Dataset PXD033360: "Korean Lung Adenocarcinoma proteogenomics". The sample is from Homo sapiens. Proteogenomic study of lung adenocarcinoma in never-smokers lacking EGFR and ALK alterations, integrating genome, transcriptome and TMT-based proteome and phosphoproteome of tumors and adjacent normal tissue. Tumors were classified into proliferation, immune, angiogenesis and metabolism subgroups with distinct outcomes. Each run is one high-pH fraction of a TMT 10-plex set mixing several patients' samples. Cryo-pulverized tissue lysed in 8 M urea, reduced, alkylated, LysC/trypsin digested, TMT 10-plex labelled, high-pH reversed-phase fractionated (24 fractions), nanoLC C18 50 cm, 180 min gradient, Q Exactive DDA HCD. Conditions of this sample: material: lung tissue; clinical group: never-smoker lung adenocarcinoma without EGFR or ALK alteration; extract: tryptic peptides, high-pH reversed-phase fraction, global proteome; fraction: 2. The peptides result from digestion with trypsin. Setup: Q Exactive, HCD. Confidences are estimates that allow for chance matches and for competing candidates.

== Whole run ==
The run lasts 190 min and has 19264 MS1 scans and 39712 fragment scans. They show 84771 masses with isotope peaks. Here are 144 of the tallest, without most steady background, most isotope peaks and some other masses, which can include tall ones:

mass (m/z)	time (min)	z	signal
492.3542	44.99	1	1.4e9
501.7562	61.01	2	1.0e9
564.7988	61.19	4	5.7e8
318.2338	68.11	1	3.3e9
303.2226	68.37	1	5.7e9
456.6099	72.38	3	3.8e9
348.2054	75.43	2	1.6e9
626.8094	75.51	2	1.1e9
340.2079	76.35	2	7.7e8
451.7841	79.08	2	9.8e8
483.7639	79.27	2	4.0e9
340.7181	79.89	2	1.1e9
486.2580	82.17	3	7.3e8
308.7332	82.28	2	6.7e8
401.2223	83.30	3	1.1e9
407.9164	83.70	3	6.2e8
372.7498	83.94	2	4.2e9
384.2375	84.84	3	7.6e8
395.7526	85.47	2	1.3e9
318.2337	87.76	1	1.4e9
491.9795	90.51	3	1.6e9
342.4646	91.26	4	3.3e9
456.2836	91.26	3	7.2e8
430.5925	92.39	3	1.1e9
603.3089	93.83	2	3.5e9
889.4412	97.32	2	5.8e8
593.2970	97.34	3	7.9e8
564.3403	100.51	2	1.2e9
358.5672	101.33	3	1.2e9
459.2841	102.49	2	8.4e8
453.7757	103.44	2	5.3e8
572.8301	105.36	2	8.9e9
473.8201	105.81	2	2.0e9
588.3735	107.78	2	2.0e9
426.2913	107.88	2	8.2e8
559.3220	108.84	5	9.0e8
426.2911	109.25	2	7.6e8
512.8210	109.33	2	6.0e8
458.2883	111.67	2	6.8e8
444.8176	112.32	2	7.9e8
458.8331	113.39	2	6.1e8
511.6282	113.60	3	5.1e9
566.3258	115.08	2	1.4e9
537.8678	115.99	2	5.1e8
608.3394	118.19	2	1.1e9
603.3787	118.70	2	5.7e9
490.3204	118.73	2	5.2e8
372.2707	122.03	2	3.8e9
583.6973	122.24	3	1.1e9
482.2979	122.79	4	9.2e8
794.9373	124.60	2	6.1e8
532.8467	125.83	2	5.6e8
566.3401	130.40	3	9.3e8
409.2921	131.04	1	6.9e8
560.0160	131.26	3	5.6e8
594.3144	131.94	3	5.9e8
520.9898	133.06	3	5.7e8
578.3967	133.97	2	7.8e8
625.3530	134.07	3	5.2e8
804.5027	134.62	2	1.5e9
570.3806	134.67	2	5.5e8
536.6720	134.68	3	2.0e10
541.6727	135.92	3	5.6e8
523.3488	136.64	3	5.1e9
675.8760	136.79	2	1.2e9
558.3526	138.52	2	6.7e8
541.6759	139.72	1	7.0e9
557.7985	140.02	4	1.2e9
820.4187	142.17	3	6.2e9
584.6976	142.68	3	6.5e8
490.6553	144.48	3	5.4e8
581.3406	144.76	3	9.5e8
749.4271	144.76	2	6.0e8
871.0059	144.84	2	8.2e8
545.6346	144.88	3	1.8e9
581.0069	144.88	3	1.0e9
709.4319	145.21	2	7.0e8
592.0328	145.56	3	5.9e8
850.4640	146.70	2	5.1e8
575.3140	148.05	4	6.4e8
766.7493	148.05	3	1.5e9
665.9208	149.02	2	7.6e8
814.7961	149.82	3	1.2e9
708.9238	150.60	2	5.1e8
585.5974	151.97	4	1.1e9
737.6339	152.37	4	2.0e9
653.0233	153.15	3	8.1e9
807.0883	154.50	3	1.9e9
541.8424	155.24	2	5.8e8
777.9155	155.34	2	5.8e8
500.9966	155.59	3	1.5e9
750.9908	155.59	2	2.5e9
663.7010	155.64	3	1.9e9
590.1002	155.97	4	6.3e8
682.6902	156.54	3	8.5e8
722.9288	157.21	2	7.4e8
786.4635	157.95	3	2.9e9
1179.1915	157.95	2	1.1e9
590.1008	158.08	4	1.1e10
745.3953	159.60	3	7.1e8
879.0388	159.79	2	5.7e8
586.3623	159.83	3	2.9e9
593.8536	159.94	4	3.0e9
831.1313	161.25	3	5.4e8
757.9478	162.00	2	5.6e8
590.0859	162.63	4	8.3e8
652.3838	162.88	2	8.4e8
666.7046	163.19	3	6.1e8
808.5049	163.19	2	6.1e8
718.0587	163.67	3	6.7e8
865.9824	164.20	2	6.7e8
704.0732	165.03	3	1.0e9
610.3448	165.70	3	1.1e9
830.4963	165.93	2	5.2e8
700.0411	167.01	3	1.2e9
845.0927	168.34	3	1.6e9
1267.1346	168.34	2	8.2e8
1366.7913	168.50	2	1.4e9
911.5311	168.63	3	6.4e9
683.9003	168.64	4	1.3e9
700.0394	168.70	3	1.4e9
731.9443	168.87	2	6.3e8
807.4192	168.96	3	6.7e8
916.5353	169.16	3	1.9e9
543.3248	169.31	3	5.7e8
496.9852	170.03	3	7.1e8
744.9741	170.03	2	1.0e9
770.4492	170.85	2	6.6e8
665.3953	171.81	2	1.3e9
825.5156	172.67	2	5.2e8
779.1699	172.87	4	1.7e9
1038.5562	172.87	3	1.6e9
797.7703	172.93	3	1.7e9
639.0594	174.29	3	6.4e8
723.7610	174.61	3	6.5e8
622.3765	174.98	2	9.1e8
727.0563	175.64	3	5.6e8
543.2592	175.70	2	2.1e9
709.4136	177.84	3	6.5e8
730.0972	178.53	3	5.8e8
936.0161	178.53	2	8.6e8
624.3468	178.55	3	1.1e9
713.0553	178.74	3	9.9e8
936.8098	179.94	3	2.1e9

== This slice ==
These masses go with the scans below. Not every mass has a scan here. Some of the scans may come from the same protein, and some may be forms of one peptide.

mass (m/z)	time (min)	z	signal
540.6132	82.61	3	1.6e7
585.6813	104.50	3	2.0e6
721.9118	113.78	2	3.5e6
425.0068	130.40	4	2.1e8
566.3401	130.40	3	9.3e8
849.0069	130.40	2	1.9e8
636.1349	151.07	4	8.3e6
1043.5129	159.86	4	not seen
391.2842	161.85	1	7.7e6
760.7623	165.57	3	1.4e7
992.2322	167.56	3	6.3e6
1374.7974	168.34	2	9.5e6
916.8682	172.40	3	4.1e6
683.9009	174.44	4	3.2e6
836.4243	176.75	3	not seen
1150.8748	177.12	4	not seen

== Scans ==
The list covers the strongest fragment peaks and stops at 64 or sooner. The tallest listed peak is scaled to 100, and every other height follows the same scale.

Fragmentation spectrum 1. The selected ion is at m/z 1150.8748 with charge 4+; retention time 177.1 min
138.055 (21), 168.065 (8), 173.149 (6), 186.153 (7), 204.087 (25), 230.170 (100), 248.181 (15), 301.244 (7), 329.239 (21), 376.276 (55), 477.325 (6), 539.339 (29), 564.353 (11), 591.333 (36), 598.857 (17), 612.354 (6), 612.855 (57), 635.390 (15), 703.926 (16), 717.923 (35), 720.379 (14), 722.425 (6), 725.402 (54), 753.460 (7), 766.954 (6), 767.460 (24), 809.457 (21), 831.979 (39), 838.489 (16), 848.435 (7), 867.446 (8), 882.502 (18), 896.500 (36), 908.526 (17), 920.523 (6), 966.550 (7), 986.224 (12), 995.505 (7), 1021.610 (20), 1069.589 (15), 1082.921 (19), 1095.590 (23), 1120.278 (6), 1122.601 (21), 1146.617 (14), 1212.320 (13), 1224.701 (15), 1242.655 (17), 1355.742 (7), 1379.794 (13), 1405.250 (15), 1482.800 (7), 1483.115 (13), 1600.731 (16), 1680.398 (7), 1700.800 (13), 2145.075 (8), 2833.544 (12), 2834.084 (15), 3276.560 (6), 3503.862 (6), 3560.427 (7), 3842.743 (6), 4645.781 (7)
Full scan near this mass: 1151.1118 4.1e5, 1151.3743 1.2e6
Fragment annotation:
m/z 376.276: y1
m/z 539.339: y2
m/z 725.402: y4
m/z 838.489: y5
m/z 966.550: y6
m/z 1095.590: y7
m/z 1242.655: y8
m/z 1355.742: y9
m/z 1405.250: y19(2+)
m/z 329.239: b1
m/z 591.333: b3
m/z 720.379: b4
m/z 867.446: b5
m/z 1224.701: b6
m/z 612.855: b6(2+)
m/z 717.923: b8(2+)
m/z 767.460: b9(2+)
m/z 831.979: b10(2+)
m/z 896.500: b11(2+)
m/z 986.224: b19(3+)
m/z 1120.278: b22(3+)
m/z 1212.320: b24(3+)
m/z 1680.398: y24-NH3(2+)
m/z 301.244: a1
m/z 1146.617: precursor-NH3(4+)
m/z 230.170: cleaved tag
Best hit: (tmt)-VFDEFK(tmt)PLVEEPQNLIK(tmt)QNC(cam)ELFEQLGEYK(tmt) [very strong]
Source protein: Albumin (ALB, P02768)

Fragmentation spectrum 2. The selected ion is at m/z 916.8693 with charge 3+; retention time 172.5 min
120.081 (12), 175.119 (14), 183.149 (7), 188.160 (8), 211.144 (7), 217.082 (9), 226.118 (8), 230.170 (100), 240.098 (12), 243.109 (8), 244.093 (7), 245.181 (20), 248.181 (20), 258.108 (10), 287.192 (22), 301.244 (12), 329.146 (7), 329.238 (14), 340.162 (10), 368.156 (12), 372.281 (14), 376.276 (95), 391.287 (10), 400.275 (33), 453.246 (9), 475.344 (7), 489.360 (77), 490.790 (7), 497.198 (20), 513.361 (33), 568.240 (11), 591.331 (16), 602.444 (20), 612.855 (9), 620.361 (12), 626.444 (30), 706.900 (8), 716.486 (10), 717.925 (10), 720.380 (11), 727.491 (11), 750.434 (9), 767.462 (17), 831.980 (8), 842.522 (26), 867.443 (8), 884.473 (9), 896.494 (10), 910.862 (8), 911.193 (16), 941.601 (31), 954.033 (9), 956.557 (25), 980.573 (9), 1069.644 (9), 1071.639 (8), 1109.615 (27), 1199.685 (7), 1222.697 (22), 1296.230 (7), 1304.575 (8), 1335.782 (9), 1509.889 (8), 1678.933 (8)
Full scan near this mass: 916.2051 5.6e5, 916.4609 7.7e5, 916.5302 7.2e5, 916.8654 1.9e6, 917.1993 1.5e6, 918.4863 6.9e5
Fragment annotation:
m/z 376.276: y1
m/z 489.360: y2
m/z 245.181: y2(2+)
m/z 602.444: y3
m/z 716.486: y4
m/z 941.601: y6
m/z 1199.685: y8
m/z 329.238: b1
m/z 591.331: b3
m/z 720.380: b4
m/z 867.443: b5
m/z 612.855: b6(2+)
m/z 1678.933: b10
m/z 301.244: a1
m/z 910.862: precursor-H2O(3+)
m/z 911.193: precursor-NH3(3+)
m/z 340.162: internal PQN
m/z 453.246: internal PQNL
m/z 120.081: imm F
m/z 230.170: cleaved tag
Best hit: (tmt)-VFDEFK(tmt)P(ox)LVEEPQNLIK(tmt) [very weak]; else (tmt)-VFDEFK(tmt)PLVEEP(ox)QNLIK(tmt) [very weak]
Localization is not certain.
Source protein: Albumin (ALB, P02768), if the peptide is right

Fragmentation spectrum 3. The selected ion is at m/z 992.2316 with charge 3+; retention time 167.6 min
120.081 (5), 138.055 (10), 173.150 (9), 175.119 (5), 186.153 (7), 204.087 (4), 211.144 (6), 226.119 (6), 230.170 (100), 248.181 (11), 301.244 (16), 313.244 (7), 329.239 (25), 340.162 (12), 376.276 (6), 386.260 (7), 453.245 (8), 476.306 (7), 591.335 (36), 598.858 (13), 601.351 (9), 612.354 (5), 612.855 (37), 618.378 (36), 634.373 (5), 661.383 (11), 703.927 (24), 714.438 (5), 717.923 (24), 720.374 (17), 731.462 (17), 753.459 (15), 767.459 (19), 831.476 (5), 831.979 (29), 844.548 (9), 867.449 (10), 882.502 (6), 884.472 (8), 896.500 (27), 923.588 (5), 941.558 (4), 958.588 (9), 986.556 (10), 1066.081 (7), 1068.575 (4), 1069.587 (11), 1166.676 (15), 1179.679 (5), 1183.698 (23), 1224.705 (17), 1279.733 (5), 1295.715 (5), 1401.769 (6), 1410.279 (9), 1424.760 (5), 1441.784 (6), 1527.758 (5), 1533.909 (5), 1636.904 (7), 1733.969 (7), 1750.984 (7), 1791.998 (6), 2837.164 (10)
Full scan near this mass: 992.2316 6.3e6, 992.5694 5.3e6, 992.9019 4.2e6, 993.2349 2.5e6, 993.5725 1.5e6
Compared with scan 1, this peptide measures about 1625.80 Da lighter. Shared peaks include scan 1's b4, b5, b6, b6(2+), b8(2+), b9(2+), b10(2+) and b11(2+).
Fragment annotation:
m/z 618.378: y3
m/z 731.462: y4
m/z 844.548: y5
m/z 958.588: y6
m/z 1183.698: y8
m/z 1441.784: y10
m/z 1750.984: y13
m/z 329.239: b1
m/z 476.306: b2
m/z 591.335: b3
m/z 720.374: b4
m/z 867.449: b5
m/z 1224.705: b6
m/z 612.855: b6(2+)
m/z 661.383: b7(2+)
m/z 717.923: b8(2+)
m/z 1533.909: b9
m/z 767.459: b9(2+)
m/z 831.979: b10(2+)
m/z 1791.998: b11
m/z 896.500: b11(2+)
m/z 1066.081: b14(2+)
m/z 601.351: y3-NH3
m/z 714.438: y4-NH3
m/z 941.558: y6-NH3
m/z 1166.676: y8-NH3
m/z 1295.715: y9-NH3
m/z 1424.760: y10-NH3
m/z 1636.904: y12-NH3
m/z 1733.969: y13-NH3
m/z 301.244: a1
m/z 986.556: precursor-NH3(3+)
m/z 211.144: internal PL
m/z 226.119: internal PQ
m/z 340.162: internal PQN
m/z 453.245: internal PQNL
m/z 634.373: internal EFK(tmt)
m/z 923.588: internal PQNLIK(tmt)
m/z 120.081: imm F
m/z 230.170: cleaved tag
Best hit: (tmt)-VFDEFK(tmt)PLVEEPQNLIK(tmt)QN [very strong]
Source protein: Albumin (ALB, P02768)

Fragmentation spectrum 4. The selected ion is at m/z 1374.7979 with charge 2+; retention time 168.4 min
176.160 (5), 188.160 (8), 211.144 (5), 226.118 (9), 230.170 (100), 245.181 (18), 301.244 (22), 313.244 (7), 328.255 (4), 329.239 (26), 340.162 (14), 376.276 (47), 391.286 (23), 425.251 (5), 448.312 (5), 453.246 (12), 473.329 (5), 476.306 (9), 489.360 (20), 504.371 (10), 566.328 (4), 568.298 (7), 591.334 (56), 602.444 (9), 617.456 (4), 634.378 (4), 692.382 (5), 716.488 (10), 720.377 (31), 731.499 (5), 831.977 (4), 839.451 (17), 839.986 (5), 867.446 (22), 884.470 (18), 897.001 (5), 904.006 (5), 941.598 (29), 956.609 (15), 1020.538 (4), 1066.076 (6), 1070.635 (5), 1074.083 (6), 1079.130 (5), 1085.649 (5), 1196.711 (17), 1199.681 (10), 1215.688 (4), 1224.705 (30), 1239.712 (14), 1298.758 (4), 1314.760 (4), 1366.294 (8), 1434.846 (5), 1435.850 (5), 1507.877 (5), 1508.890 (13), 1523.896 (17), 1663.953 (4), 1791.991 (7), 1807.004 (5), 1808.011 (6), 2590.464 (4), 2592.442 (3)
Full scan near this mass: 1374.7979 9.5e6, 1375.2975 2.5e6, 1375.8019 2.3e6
Compared with scan 3, this peptide measures about 226.09 Da lighter. Shared peaks include scan 3's b1, b2, b3, b4, b5 and b6.
Fragment annotation:
m/z 376.276: y1
m/z 489.360: y2
m/z 602.444: y3
m/z 716.488: y4
m/z 941.598: y6
m/z 1070.635: y7
m/z 1199.681: y8
m/z 1298.758: y9
m/z 329.239: b1
m/z 476.306: b2
m/z 591.334: b3
m/z 720.377: b4
m/z 867.446: b5
m/z 1224.705: b6
m/z 1074.083: b14(2+)
m/z 301.244: a1
m/z 448.312: a2
m/z 692.382: a4
m/z 839.451: a5
m/z 1196.711: a6
m/z 226.118: internal PQ
m/z 340.162: internal PQN
m/z 453.246: internal PQNL
m/z 566.328: internal PQNLI
m/z 634.378: internal EFK(tmt)
m/z 230.170: cleaved tag
Best hit: (tmt)-VFDEFK(tmt)P(ox)LVEEPQNLIK(tmt) [weak]
Source protein: Albumin (ALB, P02768), if the peptide is right

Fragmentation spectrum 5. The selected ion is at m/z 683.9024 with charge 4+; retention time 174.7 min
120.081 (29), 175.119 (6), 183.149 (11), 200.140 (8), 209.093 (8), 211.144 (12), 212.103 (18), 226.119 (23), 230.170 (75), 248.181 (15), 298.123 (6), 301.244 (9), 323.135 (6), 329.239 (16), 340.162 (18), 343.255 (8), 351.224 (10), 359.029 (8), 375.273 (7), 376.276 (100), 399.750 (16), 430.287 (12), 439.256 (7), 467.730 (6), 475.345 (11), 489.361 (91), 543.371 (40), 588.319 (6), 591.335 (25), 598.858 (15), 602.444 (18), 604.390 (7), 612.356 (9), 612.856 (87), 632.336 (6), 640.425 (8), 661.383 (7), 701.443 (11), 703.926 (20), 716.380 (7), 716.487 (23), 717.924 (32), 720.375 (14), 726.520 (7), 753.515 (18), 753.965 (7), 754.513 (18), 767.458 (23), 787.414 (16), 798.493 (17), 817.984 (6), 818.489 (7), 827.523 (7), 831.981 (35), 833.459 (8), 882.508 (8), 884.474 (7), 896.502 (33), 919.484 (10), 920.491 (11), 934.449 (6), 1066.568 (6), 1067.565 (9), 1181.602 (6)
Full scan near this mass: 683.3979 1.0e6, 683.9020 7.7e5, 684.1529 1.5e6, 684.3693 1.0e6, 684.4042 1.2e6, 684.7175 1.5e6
Relative to scan 3, the neutral mass is about 242.09 Da lighter. Recurring here: scan 3's b3, b4, b6(2+), b7(2+), b8(2+), b9(2+), b10(2+) and b11(2+). Moved by the same mass: that scan's y3 to 376.276 (y1 here), y4 to 489.361 (y2 here), y5 to 602.444 (y3 here), y6 to 716.487 (y4 here).
Fragment annotation:
m/z 376.276: y1
m/z 489.361: y2
m/z 602.444: y3
m/z 716.487: y4
m/z 329.239: b1
m/z 591.335: b3
m/z 720.375: b4
m/z 612.856: b6(2+)
m/z 661.383: b7(2+)
m/z 717.924: b8(2+)
m/z 767.458: b9(2+)
m/z 831.981: b10(2+)
m/z 896.502: b11(2+)
m/z 827.523: y5-NH3
m/z 301.244: a1
m/z 183.149: internal PL-CO
m/z 211.144: internal PL
m/z 226.119: internal PQ
m/z 340.162: internal PQN
m/z 439.256: internal PLVE
m/z 120.081: imm F
m/z 230.170: cleaved tag
Best hit: (tmt)-VFDEFK(tmt)PLVEEPQNLIK(tmt) [very strong]
Source protein: Albumin (ALB, P02768)

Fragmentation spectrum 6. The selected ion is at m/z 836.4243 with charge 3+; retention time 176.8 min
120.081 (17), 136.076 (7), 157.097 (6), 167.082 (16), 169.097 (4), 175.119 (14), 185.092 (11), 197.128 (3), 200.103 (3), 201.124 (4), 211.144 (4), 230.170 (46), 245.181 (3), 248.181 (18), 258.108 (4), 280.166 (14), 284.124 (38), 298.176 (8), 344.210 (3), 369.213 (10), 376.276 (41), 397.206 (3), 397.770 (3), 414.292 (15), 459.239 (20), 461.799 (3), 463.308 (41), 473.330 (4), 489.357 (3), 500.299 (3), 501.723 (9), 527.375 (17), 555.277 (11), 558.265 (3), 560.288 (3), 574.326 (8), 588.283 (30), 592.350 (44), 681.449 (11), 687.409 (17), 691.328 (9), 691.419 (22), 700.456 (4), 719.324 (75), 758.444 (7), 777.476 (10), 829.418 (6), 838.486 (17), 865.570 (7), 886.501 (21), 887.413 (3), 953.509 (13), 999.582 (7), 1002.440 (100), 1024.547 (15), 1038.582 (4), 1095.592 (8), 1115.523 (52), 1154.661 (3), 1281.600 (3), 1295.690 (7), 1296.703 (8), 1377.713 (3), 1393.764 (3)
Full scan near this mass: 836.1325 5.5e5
Fragment annotation:
m/z 376.276: y1
m/z 463.308: y2
m/z 592.350: y3
m/z 691.419: y4
m/z 838.486: y5
m/z 953.509: y6
m/z 1024.547: y7
m/z 1095.592: y8
m/z 344.210: b1
m/z 459.239: b2
m/z 588.283: b3
m/z 719.324: b4
m/z 887.413: b6
m/z 1002.440: b7
m/z 1115.523: b8
m/z 1281.600: b10-H2O
m/z 560.288: a3
m/z 691.328: a4
m/z 157.097: internal PS-CO
m/z 167.082: internal PS-H2O
m/z 169.097: internal PA
m/z 185.092: internal PS
m/z 201.124: internal SL
m/z 211.144: internal LP
m/z 258.108: internal AAD
m/z 280.166: internal LPS-H2O
m/z 284.124: internal PAD
m/z 298.176: internal LPS
m/z 369.213: internal PSLA
m/z 397.206: internal PADL
m/z 555.277: internal PSLAAD
m/z 120.081: imm F
m/z 230.170: cleaved tag
Best hit: (tmt)-NDEMPADLPSLAADFVESK(tmt) [strong]
Source protein: Albumin (ALB, P02768)

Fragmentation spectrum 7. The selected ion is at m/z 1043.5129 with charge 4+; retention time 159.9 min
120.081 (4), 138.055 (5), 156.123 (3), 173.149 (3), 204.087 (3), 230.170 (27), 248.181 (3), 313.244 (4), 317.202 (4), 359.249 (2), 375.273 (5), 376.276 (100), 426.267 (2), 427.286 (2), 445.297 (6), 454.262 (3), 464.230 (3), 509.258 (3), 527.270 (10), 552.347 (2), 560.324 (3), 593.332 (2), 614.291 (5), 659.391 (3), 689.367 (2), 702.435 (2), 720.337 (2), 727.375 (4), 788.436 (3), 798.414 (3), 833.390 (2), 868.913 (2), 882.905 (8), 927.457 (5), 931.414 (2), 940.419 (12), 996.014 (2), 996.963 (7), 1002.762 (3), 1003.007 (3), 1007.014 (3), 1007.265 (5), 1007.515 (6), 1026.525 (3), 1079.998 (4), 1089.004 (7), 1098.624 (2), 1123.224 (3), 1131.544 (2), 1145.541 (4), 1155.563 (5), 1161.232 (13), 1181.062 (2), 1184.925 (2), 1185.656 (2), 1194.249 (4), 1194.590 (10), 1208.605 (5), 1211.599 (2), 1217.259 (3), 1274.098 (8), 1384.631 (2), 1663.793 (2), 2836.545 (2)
Fragment annotation:
m/z 376.276: y1
m/z 527.270: y2
m/z 1098.624: y5
m/z 1185.656: y6
m/z 593.332: y6(2+)
m/z 317.202: b1
m/z 454.262: b2
m/z 614.291: b3
m/z 727.375: b4
m/z 798.414: b5
m/z 927.457: b6
m/z 464.230: b6(2+)
m/z 1026.525: b7
m/z 1155.563: b8
m/z 1384.631: b10
m/z 359.249: y1-NH3
m/z 509.258: y2-H2O
m/z 426.267: a2
m/z 427.286: internal SK(tmt)-H2O
m/z 445.297: internal SK(tmt)
m/z 560.324: internal SK(tmt)D
m/z 659.391: internal SK(tmt)DV
m/z 689.367: internal ESK(tmt)D
m/z 120.081: imm F
m/z 230.170: cleaved tag
Best hit: (tmt)-SHC(cam)IAEVENDEM(ox)PADLPSLAADFVESK(tmt)DVC(triox)K(tmt) [very weak]
Source protein: Albumin (ALB, P02768), if the peptide is right

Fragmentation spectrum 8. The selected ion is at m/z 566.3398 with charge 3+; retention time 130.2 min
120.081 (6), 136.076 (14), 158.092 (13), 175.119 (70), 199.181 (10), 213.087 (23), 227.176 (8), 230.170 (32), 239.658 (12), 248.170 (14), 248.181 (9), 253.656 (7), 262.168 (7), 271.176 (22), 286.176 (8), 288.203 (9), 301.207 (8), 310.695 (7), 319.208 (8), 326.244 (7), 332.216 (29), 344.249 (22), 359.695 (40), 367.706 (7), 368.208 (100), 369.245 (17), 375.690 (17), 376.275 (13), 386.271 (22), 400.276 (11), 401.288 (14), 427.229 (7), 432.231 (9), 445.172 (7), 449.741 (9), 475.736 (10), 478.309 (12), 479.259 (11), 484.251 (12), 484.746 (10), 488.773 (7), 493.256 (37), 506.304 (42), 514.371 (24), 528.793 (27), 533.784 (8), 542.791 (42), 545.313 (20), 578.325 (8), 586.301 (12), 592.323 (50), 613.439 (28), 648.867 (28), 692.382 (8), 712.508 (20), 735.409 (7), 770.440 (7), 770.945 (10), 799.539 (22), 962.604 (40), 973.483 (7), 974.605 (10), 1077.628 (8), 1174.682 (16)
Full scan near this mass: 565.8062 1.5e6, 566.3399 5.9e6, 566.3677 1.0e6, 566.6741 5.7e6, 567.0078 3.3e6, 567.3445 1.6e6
Fragment annotation:
m/z 175.119: y1
m/z 288.203: y2
m/z 401.288: y3
m/z 514.371: y4
m/z 613.439: y5
m/z 712.508: y6
m/z 799.539: y7
m/z 400.276: y7(2+)
m/z 962.604: y8
m/z 1077.628: y9
m/z 1174.682: y10
m/z 386.271: b1
m/z 262.168: b2(2+)
m/z 310.695: b3(2+)
m/z 735.409: b4
m/z 368.208: b4(2+)
m/z 449.741: b5(2+)
m/z 493.256: b6(2+)
m/z 542.791: b7(2+)
m/z 592.323: b8(2+)
m/z 648.867: b9(2+)
m/z 158.092: y1-NH3
m/z 271.176: y2-NH3
m/z 506.304: b2-NH3
m/z 253.656: b2-NH3(2+)
m/z 359.695: b4-NH3(2+)
m/z 484.251: b6-H2O(2+)
m/z 484.746: b6-NH3(2+)
m/z 533.784: b7-H2O(2+)
m/z 199.181: internal LL-CO
m/z 213.087: internal PD
m/z 227.176: internal LL
m/z 286.176: internal SVV
m/z 326.244: internal VLL
m/z 136.076: imm Y
m/z 230.170: cleaved tag
Best hit: (tmt)-RHPDYSVVLLLR [very strong]
Source protein: Albumin (ALB, P02768)

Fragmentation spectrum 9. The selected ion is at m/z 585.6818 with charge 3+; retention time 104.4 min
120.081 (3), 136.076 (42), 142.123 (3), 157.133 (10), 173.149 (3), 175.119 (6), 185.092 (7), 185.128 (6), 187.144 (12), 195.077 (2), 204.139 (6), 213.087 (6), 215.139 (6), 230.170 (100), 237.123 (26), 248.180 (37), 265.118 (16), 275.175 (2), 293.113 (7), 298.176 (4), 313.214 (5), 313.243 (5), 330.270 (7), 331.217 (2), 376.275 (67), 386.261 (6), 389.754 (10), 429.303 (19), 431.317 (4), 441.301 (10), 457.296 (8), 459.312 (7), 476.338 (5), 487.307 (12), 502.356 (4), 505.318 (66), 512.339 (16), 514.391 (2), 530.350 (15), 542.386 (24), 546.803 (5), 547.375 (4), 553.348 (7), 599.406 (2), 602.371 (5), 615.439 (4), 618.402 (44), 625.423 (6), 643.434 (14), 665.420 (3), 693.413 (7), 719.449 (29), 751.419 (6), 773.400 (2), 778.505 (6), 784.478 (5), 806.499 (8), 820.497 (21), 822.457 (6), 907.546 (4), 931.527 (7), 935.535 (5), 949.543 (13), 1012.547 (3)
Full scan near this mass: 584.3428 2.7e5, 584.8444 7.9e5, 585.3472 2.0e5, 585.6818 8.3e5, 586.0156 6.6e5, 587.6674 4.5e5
Fragment annotation:
m/z 376.275: y1
m/z 505.318: y2
m/z 618.402: y3
m/z 719.449: y4
m/z 820.497: y5
m/z 949.543: y6
m/z 185.128: b2
m/z 542.386: b3
m/z 643.434: b4
m/z 806.499: b5
m/z 935.535: b6
m/z 487.307: y2-H2O
m/z 931.527: y6-H2O
m/z 625.423: b4-H2O
m/z 313.214: b4-H2O(2+)
m/z 157.133: a2
m/z 514.391: a3
m/z 615.439: a4
m/z 778.505: a5
m/z 907.546: a6
m/z 187.144: internal TL-CO
m/z 215.139: internal TL
m/z 237.123: internal TY-CO
m/z 265.118: internal TY
m/z 293.113: internal YE
m/z 429.303: internal AK(tmt)
m/z 431.317: internal K(tmt)T-CO
m/z 441.301: internal K(tmt)T-H2O
m/z 459.312: internal K(tmt)T
m/z 512.339: internal AK(tmt)T-H2O
m/z 530.350: internal AK(tmt)T
m/z 693.413: internal AK(tmt)TY
m/z 751.419: internal K(tmt)TYE
m/z 136.076: imm Y
m/z 230.170: cleaved tag
Best hit: LAK(tmt)TYETTLEK(tmt) [very strong]
Source protein: Albumin (ALB, P02768)

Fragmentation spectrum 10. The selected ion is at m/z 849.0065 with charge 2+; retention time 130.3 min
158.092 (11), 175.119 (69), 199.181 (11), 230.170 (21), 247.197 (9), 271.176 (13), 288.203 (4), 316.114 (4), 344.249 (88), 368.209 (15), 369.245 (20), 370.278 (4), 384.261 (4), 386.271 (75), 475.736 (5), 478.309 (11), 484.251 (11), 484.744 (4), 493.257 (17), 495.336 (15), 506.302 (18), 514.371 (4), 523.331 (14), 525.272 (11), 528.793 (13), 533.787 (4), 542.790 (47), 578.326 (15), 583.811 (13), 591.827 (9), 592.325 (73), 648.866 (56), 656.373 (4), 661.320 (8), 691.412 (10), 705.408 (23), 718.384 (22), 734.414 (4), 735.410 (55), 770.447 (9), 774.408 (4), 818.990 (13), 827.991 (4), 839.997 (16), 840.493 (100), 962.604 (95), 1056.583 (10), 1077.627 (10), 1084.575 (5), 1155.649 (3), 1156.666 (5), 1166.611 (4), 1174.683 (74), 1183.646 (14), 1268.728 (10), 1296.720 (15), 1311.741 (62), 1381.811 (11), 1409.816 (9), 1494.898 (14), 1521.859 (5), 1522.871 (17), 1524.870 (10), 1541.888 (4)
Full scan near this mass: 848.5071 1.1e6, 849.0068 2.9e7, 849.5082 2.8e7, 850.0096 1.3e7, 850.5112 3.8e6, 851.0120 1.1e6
The same neutral mass as scan 8, in a different charge state and at about the same time. The peaks in common include scan 8's b8(2+), b9(2+), y1, y2, y4, y8, y9 and y10.
Fragment annotation:
m/z 175.119: y1
m/z 288.203: y2
m/z 514.371: y4
m/z 962.604: y8
m/z 1077.627: y9
m/z 1174.683: y10
m/z 1311.741: y11
m/z 656.373: y11(2+)
m/z 386.271: b1
m/z 523.331: b2
m/z 735.410: b4
m/z 493.257: b6(2+)
m/z 1084.575: b7
m/z 542.790: b7(2+)
m/z 1183.646: b8
m/z 592.325: b8(2+)
m/z 1296.720: b9
m/z 648.866: b9(2+)
m/z 1409.816: b10
m/z 705.408: b10(2+)
m/z 158.092: y1-NH3
m/z 271.176: y2-NH3
m/z 384.261: y3-NH3
m/z 1156.666: y10-H2O
m/z 506.302: b2-NH3
m/z 718.384: b4-NH3
m/z 484.251: b6-H2O(2+)
m/z 484.744: b6-NH3(2+)
m/z 533.787: b7-H2O(2+)
m/z 1166.611: b8-NH3
m/z 583.811: b8-NH3(2+)
m/z 495.336: a2
m/z 1056.583: a7
m/z 1155.649: a8
m/z 1268.728: a9
m/z 1381.811: a10
m/z 839.997: precursor-H2O(2+)
m/z 840.493: precursor-NH3(2+)
m/z 661.320: internal PDYSVV
m/z 230.170: cleaved tag
Best hit: (tmt)-RHPDYSVVLLLR [very strong]
Source protein: Albumin (ALB, P02768)

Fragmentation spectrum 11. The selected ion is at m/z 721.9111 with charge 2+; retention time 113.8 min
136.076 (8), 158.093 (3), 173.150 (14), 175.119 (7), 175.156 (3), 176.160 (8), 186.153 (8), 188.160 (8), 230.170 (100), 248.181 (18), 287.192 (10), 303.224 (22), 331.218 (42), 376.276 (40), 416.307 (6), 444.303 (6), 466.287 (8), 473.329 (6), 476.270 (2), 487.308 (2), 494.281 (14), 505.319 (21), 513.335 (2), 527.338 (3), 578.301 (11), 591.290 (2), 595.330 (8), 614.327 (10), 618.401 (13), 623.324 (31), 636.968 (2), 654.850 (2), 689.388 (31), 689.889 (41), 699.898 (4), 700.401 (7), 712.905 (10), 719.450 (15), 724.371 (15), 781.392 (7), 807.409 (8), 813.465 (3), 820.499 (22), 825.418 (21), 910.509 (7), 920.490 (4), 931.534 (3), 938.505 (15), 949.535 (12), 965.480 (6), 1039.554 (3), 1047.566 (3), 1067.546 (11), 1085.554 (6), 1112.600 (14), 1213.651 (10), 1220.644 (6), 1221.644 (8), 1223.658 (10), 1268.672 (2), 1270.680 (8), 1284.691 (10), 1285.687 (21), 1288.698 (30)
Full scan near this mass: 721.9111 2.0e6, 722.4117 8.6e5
Compared with scan 9, this peptide measures about 312.22 Da lighter. The peaks in common include scan 9's y1, y2, y3, y4, y5 and y6. Moved by the same mass: that scan's b4 to 331.218 (b1 here), b5 to 494.281 (b2 here), b6 to 623.324 (b3 here).
Fragment annotation:
m/z 376.276: y1
m/z 505.319: y2
m/z 618.401: y3
m/z 719.450: y4
m/z 820.499: y5
m/z 949.535: y6
m/z 1112.600: y7
m/z 331.218: b1
m/z 494.281: b2
m/z 623.324: b3
m/z 724.371: b4
m/z 825.418: b5
m/z 938.505: b6
m/z 1067.546: b7
m/z 487.308: y2-H2O
m/z 931.534: y6-H2O
m/z 476.270: b2-H2O
m/z 807.409: b5-H2O
m/z 920.490: b6-H2O
m/z 303.224: a1
m/z 466.287: a2
m/z 595.330: a3
m/z 910.509: a6
m/z 1039.554: a7
m/z 712.905: precursor-H2O(2+)
m/z 136.076: imm Y
m/z 230.170: cleaved tag
Best hit: (tmt)-TYETTLEK(tmt) [very strong]
Source protein: Albumin (ALB, P02768)

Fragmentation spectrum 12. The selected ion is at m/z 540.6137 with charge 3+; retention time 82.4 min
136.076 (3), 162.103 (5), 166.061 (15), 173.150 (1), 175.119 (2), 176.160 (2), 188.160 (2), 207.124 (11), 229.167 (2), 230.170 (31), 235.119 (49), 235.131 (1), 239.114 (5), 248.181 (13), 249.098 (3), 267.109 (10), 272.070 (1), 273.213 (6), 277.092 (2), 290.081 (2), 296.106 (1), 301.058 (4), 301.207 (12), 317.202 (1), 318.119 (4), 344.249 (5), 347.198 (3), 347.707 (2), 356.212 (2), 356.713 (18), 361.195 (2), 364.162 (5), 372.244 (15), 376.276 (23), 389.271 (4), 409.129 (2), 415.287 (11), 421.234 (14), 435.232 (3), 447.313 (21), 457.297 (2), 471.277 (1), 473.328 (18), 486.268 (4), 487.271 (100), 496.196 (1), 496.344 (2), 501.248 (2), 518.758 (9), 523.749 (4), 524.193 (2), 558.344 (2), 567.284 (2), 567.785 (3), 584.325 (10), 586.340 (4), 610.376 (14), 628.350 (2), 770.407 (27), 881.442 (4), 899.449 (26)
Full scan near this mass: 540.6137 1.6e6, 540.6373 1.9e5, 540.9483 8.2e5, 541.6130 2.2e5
Fragment annotation:
m/z 376.276: y1
m/z 447.313: y2
m/z 610.376: y3
m/z 770.407: y4
m/z 899.449: y5
m/z 518.758: y6(2+)
m/z 567.284: y7(2+)
m/z 301.207: b1
m/z 372.244: b2
m/z 487.271: b3
m/z 584.325: b4
m/z 361.195: b5(2+)
m/z 881.442: y5-H2O
m/z 273.213: a1
m/z 344.249: a2
m/z 207.124: internal PH-CO
m/z 235.119: internal PH
m/z 239.114: internal HE-CO
m/z 249.098: internal HE-H2O
m/z 267.109: internal HE
m/z 272.070: internal EC(cam)-H2O
m/z 290.081: internal EC(cam)
m/z 364.162: internal PHE
m/z 524.193: internal PHEC(cam)
m/z 136.076: imm Y
m/z 230.170: cleaved tag
m/z 567.785: y7(2+) M+1
Best hit: (tmt)-AADPHEC(cam)YAK(tmt) [very strong]
Source protein: Albumin (ALB, P02768)

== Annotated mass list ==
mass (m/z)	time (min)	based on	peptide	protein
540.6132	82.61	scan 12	(tmt)-AADPHEC(cam)YAK(tmt)	ALB
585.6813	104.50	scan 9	LAK(tmt)TYETTLEK(tmt)	ALB
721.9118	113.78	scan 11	(tmt)-TYETTLEK(tmt)	ALB
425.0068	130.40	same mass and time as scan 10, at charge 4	(tmt)-RHPDYSVVLLLR	ALB
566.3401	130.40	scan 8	(tmt)-RHPDYSVVLLLR	ALB
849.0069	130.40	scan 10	(tmt)-RHPDYSVVLLLR	ALB
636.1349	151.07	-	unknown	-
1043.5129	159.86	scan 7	(tmt)-SHC(cam)IAEVENDEM(ox)PADLPSLAADFVESK(tmt)DVC(triox)K(tmt) (only a guess)	ALB, if the peptide is right
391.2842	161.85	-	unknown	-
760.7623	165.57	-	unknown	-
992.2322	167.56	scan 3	(tmt)-VFDEFK(tmt)PLVEEPQNLIK(tmt)QN	ALB
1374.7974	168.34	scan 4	(tmt)-VFDEFK(tmt)P(ox)LVEEPQNLIK(tmt) (uncertain)	ALB, if the peptide is right
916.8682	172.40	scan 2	(tmt)-VFDEFK(tmt)P(ox)LVEEPQNLIK(tmt) (only a guess)	ALB, if the peptide is right
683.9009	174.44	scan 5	(tmt)-VFDEFK(tmt)PLVEEPQNLIK(tmt)	ALB
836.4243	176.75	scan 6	(tmt)-NDEMPADLPSLAADFVESK(tmt)	ALB
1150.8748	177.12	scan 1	(tmt)-VFDEFK(tmt)PLVEEPQNLIK(tmt)QNC(cam)ELFEQLGEYK(tmt)	ALB

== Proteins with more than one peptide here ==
- Scans 1, 3, 5, 6, 8, 9, 10, 11 and 12: 8 peptides of Albumin (ALB, P02768). These scans cover residues 319-337, 361-383 and 387-426 of its 609 residues. Scans 2, 4 and 7 may belong here too.